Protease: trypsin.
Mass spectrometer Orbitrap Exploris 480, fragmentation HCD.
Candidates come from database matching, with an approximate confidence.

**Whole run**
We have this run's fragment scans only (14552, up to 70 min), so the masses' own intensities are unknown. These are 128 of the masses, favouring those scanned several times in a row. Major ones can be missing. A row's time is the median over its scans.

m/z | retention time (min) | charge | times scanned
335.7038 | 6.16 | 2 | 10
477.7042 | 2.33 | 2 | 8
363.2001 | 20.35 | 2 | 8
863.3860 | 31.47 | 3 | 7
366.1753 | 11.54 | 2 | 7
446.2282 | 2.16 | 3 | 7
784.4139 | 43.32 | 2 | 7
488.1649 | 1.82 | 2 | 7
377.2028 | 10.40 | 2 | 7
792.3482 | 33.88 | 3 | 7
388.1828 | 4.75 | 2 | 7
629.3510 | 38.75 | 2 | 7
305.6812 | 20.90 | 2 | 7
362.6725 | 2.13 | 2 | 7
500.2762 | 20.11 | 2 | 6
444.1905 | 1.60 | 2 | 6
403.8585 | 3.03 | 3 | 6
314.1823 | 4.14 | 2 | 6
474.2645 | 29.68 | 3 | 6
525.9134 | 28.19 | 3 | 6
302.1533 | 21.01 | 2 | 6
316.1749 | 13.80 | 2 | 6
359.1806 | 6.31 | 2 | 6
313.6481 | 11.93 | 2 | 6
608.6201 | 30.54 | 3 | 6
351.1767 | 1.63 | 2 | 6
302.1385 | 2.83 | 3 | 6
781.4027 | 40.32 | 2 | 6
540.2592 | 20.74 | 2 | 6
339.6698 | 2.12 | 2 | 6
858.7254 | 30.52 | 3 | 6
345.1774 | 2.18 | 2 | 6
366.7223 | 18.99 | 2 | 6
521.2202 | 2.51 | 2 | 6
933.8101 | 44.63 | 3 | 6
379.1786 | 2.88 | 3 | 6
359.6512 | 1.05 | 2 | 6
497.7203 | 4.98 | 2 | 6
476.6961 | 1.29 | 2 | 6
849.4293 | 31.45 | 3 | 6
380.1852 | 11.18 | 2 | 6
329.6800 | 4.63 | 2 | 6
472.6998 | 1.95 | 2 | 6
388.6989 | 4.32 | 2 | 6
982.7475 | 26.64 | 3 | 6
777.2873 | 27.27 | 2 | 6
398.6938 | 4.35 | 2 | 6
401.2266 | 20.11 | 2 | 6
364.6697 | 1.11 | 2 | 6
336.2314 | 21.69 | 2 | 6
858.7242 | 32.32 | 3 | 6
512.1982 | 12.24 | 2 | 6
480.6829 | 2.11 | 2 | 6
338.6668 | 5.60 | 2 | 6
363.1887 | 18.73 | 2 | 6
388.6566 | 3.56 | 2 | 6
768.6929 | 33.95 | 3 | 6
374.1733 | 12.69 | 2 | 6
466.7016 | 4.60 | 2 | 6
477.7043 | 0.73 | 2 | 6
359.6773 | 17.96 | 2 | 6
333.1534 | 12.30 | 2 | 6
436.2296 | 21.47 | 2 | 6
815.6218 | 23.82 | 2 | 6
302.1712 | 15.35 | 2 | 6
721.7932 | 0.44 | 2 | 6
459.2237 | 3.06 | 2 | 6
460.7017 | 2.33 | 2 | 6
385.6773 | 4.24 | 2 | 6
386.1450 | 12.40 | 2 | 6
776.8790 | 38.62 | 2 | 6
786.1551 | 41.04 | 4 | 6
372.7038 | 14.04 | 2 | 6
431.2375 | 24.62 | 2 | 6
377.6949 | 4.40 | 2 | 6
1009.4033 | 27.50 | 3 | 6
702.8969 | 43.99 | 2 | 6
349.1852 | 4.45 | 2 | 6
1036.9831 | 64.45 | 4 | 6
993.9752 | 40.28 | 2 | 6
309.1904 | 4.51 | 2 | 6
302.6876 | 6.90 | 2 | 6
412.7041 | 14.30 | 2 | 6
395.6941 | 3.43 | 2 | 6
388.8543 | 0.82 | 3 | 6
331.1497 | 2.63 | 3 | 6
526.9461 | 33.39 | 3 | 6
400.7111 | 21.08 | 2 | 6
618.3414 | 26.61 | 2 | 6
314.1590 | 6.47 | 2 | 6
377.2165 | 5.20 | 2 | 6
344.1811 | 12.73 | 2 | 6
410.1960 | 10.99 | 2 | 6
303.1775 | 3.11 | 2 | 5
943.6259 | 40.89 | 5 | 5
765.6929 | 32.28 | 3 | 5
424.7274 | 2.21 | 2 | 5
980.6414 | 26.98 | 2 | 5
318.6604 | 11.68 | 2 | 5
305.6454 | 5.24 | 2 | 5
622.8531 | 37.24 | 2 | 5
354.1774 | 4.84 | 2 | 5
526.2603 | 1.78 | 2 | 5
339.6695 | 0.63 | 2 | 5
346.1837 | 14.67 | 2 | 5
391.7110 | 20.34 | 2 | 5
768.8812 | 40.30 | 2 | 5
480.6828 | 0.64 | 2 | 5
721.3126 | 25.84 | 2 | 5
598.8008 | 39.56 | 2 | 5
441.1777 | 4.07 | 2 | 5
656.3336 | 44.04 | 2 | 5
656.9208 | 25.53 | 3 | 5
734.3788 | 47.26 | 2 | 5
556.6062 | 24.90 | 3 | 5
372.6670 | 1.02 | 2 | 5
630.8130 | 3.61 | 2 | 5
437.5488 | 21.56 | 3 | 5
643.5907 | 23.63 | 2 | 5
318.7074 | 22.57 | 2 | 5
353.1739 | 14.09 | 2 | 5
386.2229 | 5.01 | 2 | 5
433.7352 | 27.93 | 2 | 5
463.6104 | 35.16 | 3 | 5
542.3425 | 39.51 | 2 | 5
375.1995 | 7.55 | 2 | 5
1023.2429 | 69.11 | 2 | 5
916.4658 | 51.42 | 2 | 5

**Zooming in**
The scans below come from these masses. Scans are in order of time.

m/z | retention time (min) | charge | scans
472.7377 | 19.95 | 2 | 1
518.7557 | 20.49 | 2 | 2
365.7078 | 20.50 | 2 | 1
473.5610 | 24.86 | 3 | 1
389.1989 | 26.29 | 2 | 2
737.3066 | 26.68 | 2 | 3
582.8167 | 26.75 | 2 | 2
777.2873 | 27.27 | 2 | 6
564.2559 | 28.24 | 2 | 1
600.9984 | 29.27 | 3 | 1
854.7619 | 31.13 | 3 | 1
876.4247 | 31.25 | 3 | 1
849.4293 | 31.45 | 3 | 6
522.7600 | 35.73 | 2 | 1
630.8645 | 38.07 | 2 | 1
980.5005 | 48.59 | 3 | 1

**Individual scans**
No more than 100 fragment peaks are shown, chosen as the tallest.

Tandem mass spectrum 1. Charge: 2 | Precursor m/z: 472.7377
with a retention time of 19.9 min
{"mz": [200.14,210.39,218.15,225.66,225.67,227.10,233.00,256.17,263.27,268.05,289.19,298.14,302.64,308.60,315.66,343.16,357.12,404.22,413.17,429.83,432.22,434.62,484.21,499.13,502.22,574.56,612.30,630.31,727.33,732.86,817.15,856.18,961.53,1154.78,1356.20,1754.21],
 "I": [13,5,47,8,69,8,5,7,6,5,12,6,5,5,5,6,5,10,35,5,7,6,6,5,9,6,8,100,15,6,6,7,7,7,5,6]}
Ion assignments: y(2)-H2O at 200.14, y(2) at 218.15, int PE at 227.10, b(3)-NH3 at 298.14, y(6)++ at 315.66, y(4) at 404.22, int PEAD at 413.17, int PEADA at 484.21, b(6) at 612.30, y(6) at 630.31, b(7) at 727.33
Top hit: DAKPEADAK, near certain

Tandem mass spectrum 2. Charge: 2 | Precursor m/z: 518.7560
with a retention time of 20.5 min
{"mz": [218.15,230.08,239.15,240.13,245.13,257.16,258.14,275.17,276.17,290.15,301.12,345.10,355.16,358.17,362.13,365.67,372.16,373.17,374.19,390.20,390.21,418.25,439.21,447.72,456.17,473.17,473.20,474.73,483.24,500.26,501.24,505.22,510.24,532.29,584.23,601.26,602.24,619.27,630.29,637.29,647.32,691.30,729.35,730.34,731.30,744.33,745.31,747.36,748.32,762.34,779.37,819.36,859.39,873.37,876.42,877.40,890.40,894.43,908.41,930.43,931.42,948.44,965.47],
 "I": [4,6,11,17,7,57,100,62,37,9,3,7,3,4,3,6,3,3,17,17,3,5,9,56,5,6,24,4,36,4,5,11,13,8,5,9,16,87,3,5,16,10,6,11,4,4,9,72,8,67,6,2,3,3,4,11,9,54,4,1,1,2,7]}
Ion assignments: int ND at 230.08, y(2)-H2O at 257.16, y(2)-NH3 at 258.14, y(2) at 275.17, int FK at 276.17, b(3) at 290.15, int NDD at 345.10, int KND at 358.17, y(6)-NH3++ at 365.67, y(3)-NH3 at 373.17, y(6)++ at 374.19, y(3) at 390.20, int FKN at 390.21, b(4) at 418.25, y(7)-NH3++ at 439.21, y(7)++ at 447.72, int NDDQ at 473.17, int KNDD at 473.20, y(8)-NH3++ at 474.73, y(8)++ at 483.24, y(4) at 505.22, p-NH3++ at 510.24, b(5) at 532.29, y(5)-H2O at 601.26, y(5)-NH3 at 602.24, y(5) at 619.27, b(6)-NH3 at 630.29, b(6) at 647.32, y(6)-H2O at 729.35, y(6)-NH3 at 730.34, b(7)-H2O at 744.33, b(7)-NH3 at 745.31, y(6) at 747.36, b(7) at 762.34, b(8)-NH3 at 873.37, y(7)-H2O at 876.42, y(7)-NH3 at 877.40, b(8) at 890.40, y(7) at 894.43, y(8)-NH3 at 948.44, y(8) at 965.47
Top hit: AAFKNDDQK, near certain

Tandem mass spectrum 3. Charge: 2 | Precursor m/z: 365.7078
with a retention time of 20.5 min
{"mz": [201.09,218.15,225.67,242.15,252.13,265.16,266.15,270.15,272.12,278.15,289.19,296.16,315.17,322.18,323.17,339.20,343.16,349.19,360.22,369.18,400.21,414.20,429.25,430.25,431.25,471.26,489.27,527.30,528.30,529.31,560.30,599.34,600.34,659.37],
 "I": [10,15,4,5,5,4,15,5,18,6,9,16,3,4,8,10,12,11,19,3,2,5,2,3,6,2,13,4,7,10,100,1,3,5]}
Ion assignments: int AE at 201.09, y(2) at 218.15, b(3) at 242.15, int AEA at 272.12, y(3) at 289.19, int AEAA at 343.16, y(4) at 360.22, y(5)-H2O at 471.26, y(5) at 489.27, y(6) at 560.30, y(7) at 659.37
Top hit: AVAEAAAK, near certain

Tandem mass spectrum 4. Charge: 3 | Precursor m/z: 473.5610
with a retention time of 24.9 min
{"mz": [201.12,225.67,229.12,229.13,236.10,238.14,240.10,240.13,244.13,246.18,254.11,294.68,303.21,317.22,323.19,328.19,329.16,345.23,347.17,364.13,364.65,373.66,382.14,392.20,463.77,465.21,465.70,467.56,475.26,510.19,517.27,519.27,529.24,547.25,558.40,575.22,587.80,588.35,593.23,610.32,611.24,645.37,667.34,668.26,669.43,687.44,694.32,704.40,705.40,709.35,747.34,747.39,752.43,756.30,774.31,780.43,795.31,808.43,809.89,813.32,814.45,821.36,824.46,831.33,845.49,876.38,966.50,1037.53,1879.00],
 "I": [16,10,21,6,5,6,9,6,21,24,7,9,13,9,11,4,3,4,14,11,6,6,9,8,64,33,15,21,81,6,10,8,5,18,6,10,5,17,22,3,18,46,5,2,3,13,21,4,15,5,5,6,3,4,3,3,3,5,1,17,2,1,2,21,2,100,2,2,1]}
Ion assignments: y(4)-H2O++ at 229.13, y(4)++ at 238.14, y(5)++ at 294.68, y(2) at 303.21, y(6)++ at 323.19, int GDR at 329.16, b(3)-H2O at 364.13, b(3) at 382.14, y(11)+++ at 392.20, p-H2O+++ at 467.56, y(4) at 475.26, b(5) at 510.19, y(10)++ at 519.27, y(11)++ at 587.80, y(5) at 588.35, b(6)-H2O at 593.23, b(6) at 611.24, y(6) at 645.37, b(7)-H2O at 756.30, b(7) at 774.31, y(7) at 808.43, b(8)-H2O at 813.32, b(8) at 831.33, y(9) at 966.50, y(10) at 1037.53
Top hit: EDHAGTYGLGDRK, near certain

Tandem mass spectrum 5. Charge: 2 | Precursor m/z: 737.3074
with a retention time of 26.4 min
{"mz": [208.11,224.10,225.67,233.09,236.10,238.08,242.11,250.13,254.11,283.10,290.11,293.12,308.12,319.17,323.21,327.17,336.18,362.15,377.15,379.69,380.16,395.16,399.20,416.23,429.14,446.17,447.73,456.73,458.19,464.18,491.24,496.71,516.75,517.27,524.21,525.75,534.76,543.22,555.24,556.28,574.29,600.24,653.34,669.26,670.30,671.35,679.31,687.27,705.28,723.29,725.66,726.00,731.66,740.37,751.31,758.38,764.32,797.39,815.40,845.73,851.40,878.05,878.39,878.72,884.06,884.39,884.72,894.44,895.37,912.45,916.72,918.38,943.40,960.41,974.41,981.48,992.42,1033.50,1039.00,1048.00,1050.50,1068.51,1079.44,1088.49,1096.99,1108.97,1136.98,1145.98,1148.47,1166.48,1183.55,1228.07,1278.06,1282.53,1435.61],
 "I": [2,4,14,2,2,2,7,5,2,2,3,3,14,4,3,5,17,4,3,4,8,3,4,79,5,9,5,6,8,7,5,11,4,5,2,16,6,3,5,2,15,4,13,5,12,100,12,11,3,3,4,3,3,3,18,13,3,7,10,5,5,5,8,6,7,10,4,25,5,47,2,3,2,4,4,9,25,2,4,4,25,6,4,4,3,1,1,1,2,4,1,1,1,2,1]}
Ion assignments: int PGS-H2O at 224.10, int PGS at 242.11, b(3)-H2O at 290.11, b(3) at 308.12, y(3) at 319.17, y(7)-H2O++ at 327.17, y(7)++ at 336.18, b(4)-H2O at 377.15, y(8)++ at 379.69, b(4) at 395.16, y(4)-NH3 at 399.20, y(4) at 416.23, y(10)-H2O++ at 447.73, y(10)++ at 456.73, b(5)-H3PO4 at 464.18, y(11)-H3PO4++ at 491.24, y(5) at 517.27, y(12)-H3PO4++ at 534.76, y(6)-H2O at 556.28, y(6) at 574.29, y(7)-H2O at 653.34, y(7) at 671.35, b(8)-H3PO4 at 705.28, y(8)-H2O at 740.37, y(8) at 758.38, y(9)-H2O at 797.39, y(9) at 815.40, y(10)-H2O at 894.44, y(10) at 912.45, b(11)-H3PO4 at 960.41, y(11)-H3PO4 at 981.48, y(12)-H3PO4 at 1068.51, y(11) at 1079.44, y(12)-H2O at 1148.47, y(12) at 1166.48
Top hit: SGYSS(ph)PGSPGTPGSR, very likely

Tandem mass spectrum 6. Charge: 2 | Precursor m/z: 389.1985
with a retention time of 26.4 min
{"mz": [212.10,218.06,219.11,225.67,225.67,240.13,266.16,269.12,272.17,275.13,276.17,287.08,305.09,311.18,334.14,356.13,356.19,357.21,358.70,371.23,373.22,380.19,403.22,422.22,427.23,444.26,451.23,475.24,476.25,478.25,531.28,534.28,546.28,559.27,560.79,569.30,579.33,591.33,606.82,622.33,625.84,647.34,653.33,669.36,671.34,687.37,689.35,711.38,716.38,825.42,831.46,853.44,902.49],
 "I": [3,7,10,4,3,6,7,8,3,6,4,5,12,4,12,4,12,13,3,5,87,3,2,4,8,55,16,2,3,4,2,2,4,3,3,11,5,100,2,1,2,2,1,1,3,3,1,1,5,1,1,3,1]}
Ion assignments: int FA at 219.11, y(2) at 276.17, b(3) at 334.14, y(3)-NH3 at 356.19, y(3) at 373.22, p-H2O++ at 380.19, y(4)-NH3 at 427.23, y(4) at 444.26, y(5) at 591.33
Top hit: GEFAPTR, very likely

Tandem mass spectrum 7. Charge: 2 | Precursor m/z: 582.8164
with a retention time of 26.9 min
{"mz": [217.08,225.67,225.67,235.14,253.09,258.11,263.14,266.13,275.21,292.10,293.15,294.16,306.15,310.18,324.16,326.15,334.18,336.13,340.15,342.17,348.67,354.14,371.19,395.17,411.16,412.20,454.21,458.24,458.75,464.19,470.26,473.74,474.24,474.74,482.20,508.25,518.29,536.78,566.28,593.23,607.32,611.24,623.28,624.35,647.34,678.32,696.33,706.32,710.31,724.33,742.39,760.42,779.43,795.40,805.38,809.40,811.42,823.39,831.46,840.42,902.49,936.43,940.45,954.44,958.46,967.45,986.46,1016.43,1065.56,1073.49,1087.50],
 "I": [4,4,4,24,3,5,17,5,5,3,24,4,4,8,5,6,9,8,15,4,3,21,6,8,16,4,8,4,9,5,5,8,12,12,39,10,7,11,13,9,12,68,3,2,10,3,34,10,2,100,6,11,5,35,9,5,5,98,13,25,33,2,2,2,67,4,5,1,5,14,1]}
Ion assignments: no ion series assigned
Top hit: unknown

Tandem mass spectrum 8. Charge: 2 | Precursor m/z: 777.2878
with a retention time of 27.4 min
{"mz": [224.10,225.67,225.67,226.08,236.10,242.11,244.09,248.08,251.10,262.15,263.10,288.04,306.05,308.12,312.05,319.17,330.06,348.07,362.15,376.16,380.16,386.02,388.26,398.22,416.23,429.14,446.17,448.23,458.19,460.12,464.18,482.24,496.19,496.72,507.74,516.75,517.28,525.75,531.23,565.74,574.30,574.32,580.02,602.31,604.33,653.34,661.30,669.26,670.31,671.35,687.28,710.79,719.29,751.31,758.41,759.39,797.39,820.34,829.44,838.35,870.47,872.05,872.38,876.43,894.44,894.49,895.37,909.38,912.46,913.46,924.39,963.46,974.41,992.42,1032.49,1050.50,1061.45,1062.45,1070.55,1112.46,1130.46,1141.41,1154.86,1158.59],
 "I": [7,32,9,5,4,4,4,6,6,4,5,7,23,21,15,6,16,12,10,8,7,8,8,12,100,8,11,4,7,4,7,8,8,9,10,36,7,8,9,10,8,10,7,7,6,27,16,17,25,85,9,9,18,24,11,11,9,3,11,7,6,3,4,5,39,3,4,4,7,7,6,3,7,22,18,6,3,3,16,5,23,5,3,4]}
Relative to scan 5, this peptide measures about 79.96 Da heavier. Recurring here: scan 5's b(3), y(3), y(4), y(5), y(6) and y(7). Shifted by that mass, divided by the ion's charge: that scan's y(8) to 838.35, y(9) to 895.37, y(10) to 992.42, y(10)++ to 496.72.
Ion assignments: int PGS-H2O at 224.10, int PGS at 242.11, y(2) at 262.15, b(3) at 308.12, y(3) at 319.17, y(4)-H2O at 398.22, y(4) at 416.23, b(5)-H3PO4 at 464.18, y(10)++ at 496.72, y(5) at 517.28, y(11)-H3PO4++ at 531.23, y(6) at 574.30, y(7)-H2O at 653.34, y(7) at 671.35, y(9)-H3PO4 at 797.39, y(8)-H2O at 820.34, y(8) at 838.35, y(10)-H3PO4 at 894.44, y(9) at 895.37, y(10)-H2O at 974.41, y(10) at 992.42, y(11)-H3PO4 at 1061.45, y(11)-H3PO4 isotope at 1062.45, y(11)-H2O at 1141.41
Top hit: SGYSS(ph)PGS(ph)PGTPGSR, very likely

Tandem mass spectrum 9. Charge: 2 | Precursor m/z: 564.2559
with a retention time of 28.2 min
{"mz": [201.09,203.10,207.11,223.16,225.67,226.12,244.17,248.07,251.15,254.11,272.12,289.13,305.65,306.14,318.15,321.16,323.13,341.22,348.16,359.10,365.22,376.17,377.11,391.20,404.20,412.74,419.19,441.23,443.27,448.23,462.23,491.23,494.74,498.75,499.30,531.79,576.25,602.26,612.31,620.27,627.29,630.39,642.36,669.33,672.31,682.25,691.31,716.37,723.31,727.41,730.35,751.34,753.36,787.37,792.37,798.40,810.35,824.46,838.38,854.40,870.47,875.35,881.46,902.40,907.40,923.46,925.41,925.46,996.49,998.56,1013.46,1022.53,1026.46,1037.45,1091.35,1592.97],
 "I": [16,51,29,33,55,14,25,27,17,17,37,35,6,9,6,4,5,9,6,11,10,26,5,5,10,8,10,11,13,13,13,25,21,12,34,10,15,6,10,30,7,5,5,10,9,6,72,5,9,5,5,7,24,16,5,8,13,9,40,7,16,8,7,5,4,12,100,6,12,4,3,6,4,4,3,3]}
Ion assignments: b(2) at 203.10, y(2) at 244.17, b(3)-H2O at 272.12, int SFA at 306.14, int FAE at 348.16, int ESC(cam)-H2O at 359.10, int SC(cam)K at 376.17, int ESC(cam) at 377.11, y(3) at 404.20, b(4)-H2O at 419.19, y(4) at 491.23, y(5)-H2O at 602.26, y(5) at 620.27, y(6) at 691.31, y(7) at 838.38, y(8)-H2O at 907.40, y(8) at 925.41, y(9) at 1026.46
Top hit: TTSFAESC(cam)KP, near certain

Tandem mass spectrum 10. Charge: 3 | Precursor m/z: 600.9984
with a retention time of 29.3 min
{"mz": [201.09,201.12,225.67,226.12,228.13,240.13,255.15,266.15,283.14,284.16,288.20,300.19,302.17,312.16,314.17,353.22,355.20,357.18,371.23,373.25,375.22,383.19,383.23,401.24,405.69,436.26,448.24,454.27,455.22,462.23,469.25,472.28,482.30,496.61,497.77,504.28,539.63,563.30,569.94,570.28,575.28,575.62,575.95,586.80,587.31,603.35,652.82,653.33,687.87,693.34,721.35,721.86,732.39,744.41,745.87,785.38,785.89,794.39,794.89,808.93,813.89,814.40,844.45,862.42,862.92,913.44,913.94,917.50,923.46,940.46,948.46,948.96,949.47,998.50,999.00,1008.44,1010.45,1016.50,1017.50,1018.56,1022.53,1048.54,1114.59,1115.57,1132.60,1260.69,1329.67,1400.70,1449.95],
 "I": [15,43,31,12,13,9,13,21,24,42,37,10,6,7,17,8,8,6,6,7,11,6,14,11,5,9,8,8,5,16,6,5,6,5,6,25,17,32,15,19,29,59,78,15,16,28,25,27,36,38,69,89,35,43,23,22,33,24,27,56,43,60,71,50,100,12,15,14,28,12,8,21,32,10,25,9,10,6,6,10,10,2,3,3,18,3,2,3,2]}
Ion assignments: y(2) at 288.20, b(3) at 314.17, int ELN at 357.18, y(13)+++ at 496.61, y(4) at 504.28, y(14)+++ at 539.63, y(15)+++ at 563.30, y(5) at 603.35, y(12)++ at 687.87, y(6) at 732.39, y(13)++ at 744.41, y(14)++ at 808.93, y(15)++ at 844.45, y(8) at 917.50, y(9) at 1018.56, y(10)-H2O at 1114.59, y(10)-NH3 at 1115.57, y(10) at 1132.60, y(11) at 1260.69
Top hit: IAELNKNTGKEVSEIR, near certain

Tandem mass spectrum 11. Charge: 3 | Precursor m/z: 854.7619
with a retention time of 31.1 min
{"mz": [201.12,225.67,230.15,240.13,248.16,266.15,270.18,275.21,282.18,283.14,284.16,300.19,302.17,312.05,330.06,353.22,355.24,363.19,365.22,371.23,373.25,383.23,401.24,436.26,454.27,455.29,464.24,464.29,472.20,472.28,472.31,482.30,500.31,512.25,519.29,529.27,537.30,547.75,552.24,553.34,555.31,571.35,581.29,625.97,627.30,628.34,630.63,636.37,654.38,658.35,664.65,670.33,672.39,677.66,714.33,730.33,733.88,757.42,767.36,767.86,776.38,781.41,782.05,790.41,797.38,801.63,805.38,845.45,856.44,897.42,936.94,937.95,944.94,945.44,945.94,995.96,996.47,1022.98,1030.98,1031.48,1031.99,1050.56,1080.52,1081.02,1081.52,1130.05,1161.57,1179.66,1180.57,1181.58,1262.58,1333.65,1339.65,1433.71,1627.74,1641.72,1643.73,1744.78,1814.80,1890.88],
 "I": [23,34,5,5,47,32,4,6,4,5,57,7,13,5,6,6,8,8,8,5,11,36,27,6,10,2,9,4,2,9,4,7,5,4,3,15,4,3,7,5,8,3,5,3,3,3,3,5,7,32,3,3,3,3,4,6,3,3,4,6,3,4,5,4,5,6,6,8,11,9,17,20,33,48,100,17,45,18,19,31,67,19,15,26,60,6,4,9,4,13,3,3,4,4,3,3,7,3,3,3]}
Ion assignments: b(2) at 201.12, y(2)-H2O at 230.15, y(2) at 248.16, int VVA at 270.18, int TVV-H2O at 282.18, int PGQ at 283.14, b(3)-H2O at 284.16, int TVV at 300.19, b(3) at 302.17, y(3) at 363.19, int TVVA at 371.23, a(4) at 373.25, b(4)-H2O at 383.23, b(4) at 401.24, y(4) at 464.24, a(5) at 472.31, b(5)-H2O at 482.30, b(5) at 500.31, int PGQGPD at 552.24, b(6)-H2O at 553.34, b(6) at 571.35, y(5) at 627.30, b(7)-H2O at 654.38, y(11)++ at 670.33, b(7) at 672.39, y(6) at 714.33, y(13)-H2O++ at 767.36, y(13)-H2O++ isotope at 767.86, y(16)++ at 897.42, y(17)-H2O++ at 936.94, y(17)++ at 945.94, y(18)++ at 996.47, y(19)-H2O++ at 1022.98, y(19)++ at 1031.99, y(20)++ at 1081.52, y(22)++ at 1181.58, y(11) at 1339.65, y(17) at 1890.88
Top hit: VTTVVATPGQGPDRP(ox)QEVSYTDTK, likely

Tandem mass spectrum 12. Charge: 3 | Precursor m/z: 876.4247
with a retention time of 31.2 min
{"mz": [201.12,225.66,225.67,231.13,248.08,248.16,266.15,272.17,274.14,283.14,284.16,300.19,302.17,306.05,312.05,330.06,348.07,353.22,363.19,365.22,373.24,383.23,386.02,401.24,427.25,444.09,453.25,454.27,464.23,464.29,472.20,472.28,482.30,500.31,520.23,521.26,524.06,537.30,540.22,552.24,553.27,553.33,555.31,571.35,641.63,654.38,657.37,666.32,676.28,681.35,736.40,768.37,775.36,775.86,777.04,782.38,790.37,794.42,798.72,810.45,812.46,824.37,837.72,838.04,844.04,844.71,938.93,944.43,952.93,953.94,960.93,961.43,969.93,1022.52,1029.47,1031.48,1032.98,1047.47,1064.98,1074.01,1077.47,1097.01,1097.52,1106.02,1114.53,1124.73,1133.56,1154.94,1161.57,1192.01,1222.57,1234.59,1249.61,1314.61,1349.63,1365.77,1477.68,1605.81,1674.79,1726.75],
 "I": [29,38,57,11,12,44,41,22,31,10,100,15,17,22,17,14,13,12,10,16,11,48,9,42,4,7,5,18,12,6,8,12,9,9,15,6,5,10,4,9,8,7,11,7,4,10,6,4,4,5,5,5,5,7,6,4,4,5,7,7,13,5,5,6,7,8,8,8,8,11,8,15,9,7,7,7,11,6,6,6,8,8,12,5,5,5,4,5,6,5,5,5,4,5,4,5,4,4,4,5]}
Ion assignments: b(2) at 201.12, y(2)-NH3 at 231.13, y(2) at 248.16, int PGQ at 283.14, b(3)-H2O at 284.16, int TVV at 300.19, b(3) at 302.17, y(3) at 363.19, a(4) at 373.24, b(4)-H2O at 383.23, b(4) at 401.24, y(4) at 464.23, b(5)-H2O at 482.30, b(5) at 500.31, int PGQGPD at 552.24, b(6)-H2O at 553.33, b(6) at 571.35, b(7)-H3PO4 at 654.38, y(13)++ at 768.37
Top hit: VTTVVAT(ph)PGQGPDRPQEVSYTDTK as its M+1 isotope, likely; alternatively VTTVVATPGQGPDRPQEVS(ph)YTDTK as its M+1 isotope, long shot
The doubt is over which residue is modified.

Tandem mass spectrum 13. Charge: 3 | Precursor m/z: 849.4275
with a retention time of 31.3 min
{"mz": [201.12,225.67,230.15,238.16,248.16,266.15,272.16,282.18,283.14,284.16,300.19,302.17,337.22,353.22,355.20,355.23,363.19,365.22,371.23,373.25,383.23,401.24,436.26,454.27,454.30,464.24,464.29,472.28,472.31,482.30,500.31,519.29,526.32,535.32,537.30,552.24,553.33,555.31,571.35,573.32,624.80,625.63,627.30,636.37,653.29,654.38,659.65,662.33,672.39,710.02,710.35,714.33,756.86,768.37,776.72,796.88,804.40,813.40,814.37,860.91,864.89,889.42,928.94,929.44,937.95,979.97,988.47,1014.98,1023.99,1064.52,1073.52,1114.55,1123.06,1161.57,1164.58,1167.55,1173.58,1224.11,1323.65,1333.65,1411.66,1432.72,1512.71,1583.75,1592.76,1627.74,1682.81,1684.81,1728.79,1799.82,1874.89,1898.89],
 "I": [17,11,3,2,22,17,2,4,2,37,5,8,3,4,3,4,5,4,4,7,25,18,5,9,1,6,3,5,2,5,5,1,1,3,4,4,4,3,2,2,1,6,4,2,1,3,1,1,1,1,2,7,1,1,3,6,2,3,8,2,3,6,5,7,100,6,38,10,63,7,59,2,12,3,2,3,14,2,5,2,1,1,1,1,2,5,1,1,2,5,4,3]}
Ion assignments: b(2) at 201.12, y(2)-H2O at 230.15, y(2) at 248.16, int VAT at 272.16, int TVV-H2O at 282.18, int PGQ at 283.14, b(3)-H2O at 284.16, int TVV at 300.19, b(3) at 302.17, y(3) at 363.19, int TVVA at 371.23, a(4) at 373.25, b(4)-H2O at 383.23, b(4) at 401.24, y(4) at 464.24, a(5) at 472.31, b(5)-H2O at 482.30, b(5) at 500.31, int PGQGPD at 552.24, b(6)-H2O at 553.33, b(6) at 571.35, y(5) at 627.30, b(7)-H2O at 654.38, y(11)++ at 662.33, b(7) at 672.39, y(6) at 714.33, y(13)++ at 768.37, y(14)++ at 796.88, y(7) at 813.40, y(15)++ at 860.91, y(16)++ at 889.42, y(17)-H2O++ at 928.94, y(17)-NH3++ at 929.44, y(17)++ at 937.95, y(18)-NH3++ at 979.97, y(18)++ at 988.47, y(19)-H2O++ at 1014.98, y(19)++ at 1023.99, y(20)-H2O++ at 1064.52, y(20)++ at 1073.52, y(21)-NH3++ at 1114.55, y(21)++ at 1123.06, y(22)-H2O++ at 1164.58, y(10) at 1167.55, y(22)++ at 1173.58, y(23)++ at 1224.11, y(11) at 1323.65, y(14) at 1592.76, y(17) at 1874.89
Top hit: VTTVVATPGQGPDRPQEVSYTDTK, near certain

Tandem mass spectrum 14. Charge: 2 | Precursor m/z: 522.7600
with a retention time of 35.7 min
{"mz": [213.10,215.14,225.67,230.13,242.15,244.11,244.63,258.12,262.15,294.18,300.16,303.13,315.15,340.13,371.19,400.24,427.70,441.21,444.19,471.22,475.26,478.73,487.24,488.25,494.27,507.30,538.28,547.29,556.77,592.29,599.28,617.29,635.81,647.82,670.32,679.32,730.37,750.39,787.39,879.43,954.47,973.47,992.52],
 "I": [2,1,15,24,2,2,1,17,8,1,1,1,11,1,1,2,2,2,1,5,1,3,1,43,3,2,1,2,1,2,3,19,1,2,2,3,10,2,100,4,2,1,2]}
Ion assignments: a(2) at 230.13, int WG at 244.11, y(4)++ at 244.63, b(2) at 258.12, y(2) at 262.15, int GLE at 300.16, b(3) at 315.15, y(4)-NH3 at 471.22, y(8)-NH3++ at 478.73, y(8)++ at 487.24, y(4) at 488.25, y(5)-H2O at 599.28, y(5) at 617.29, y(6) at 730.37, y(7) at 787.39, y(8) at 973.47
Top hit: AWGLEPESR, near certain

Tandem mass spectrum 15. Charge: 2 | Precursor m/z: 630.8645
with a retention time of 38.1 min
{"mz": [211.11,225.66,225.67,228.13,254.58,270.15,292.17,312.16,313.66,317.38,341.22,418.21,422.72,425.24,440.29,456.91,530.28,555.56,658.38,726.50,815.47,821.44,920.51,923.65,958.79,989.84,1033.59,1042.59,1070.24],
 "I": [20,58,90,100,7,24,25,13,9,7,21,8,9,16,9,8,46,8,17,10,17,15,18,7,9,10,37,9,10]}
Ion assignments: b(2)-NH3 at 211.11, b(2) at 228.13, int YK at 292.17, int PVD at 312.16, b(3) at 341.22, int PVDL at 425.24, b(4) at 440.29, y(5) at 530.28, y(6) at 658.38, y(7) at 821.44, y(8) at 920.51, y(9) at 1033.59, b(9) at 1042.59
Top hit: VQIVYKPVDLS, near certain

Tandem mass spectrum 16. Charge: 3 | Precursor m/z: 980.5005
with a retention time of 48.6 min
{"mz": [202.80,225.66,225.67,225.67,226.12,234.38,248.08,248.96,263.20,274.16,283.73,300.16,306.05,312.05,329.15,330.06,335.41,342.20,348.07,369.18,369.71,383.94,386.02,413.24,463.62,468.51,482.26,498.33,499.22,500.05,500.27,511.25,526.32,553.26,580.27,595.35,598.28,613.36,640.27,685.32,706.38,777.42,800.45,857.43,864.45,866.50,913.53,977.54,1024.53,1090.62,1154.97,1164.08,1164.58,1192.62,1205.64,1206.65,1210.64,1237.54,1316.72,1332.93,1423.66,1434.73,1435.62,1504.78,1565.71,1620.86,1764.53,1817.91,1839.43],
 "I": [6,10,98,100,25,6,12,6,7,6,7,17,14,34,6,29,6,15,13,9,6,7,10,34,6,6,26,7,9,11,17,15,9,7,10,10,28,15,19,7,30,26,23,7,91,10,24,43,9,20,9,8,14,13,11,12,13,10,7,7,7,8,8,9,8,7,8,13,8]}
Ion assignments: int IDA at 300.16, b(3) at 342.20, b(4) at 413.24, a(5) at 498.33, int PQGEV at 511.25, b(5) at 526.32, b(6)-H2O at 595.35, int PQGEVS at 598.28, b(6) at 613.36, int PQANND at 640.27, y(6) at 706.38, y(7) at 777.42, y(8)-CH4SO at 800.45, y(8) at 864.45, y(9)-CH4SO at 913.53, y(9) at 977.54, b(10) at 1024.53, y(10) at 1090.62, y(22)++ at 1164.08, y(22)++ isotope at 1164.58, b(12)-H2O at 1192.62, y(11) at 1205.64, y(11) isotope at 1206.65, b(12) at 1210.64, y(14) at 1504.78
Top hit: IIDALSPQGEVSPQANNDLLSAGM(ox)ELLK, very likely

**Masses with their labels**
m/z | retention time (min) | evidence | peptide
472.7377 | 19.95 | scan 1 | DAKPEADAK
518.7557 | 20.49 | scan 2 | AAFKNDDQK
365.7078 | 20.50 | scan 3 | AVAEAAAK
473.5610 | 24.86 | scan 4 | EDHAGTYGLGDRK
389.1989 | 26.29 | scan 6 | GEFAPTR
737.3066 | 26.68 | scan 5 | SGYSS(ph)PGSPGTPGSR
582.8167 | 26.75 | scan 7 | unassigned
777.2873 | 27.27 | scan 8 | SGYSS(ph)PGS(ph)PGTPGSR
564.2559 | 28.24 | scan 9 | TTSFAESC(cam)KP
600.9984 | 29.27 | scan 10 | IAELNKNTGKEVSEIR
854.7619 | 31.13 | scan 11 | VTTVVATPGQGPDRP(ox)QEVSYTDTK (uncertain)
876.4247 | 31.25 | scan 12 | VTTVVAT(ph)PGQGPDRPQEVSYTDTK as its M+1 isotope (site uncertain)
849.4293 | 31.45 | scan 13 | VTTVVATPGQGPDRPQEVSYTDTK
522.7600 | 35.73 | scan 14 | AWGLEPESR
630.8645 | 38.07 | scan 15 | VQIVYKPVDLS
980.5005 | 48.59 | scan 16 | IIDALSPQGEVSPQANNDLLSAGM(ox)ELLK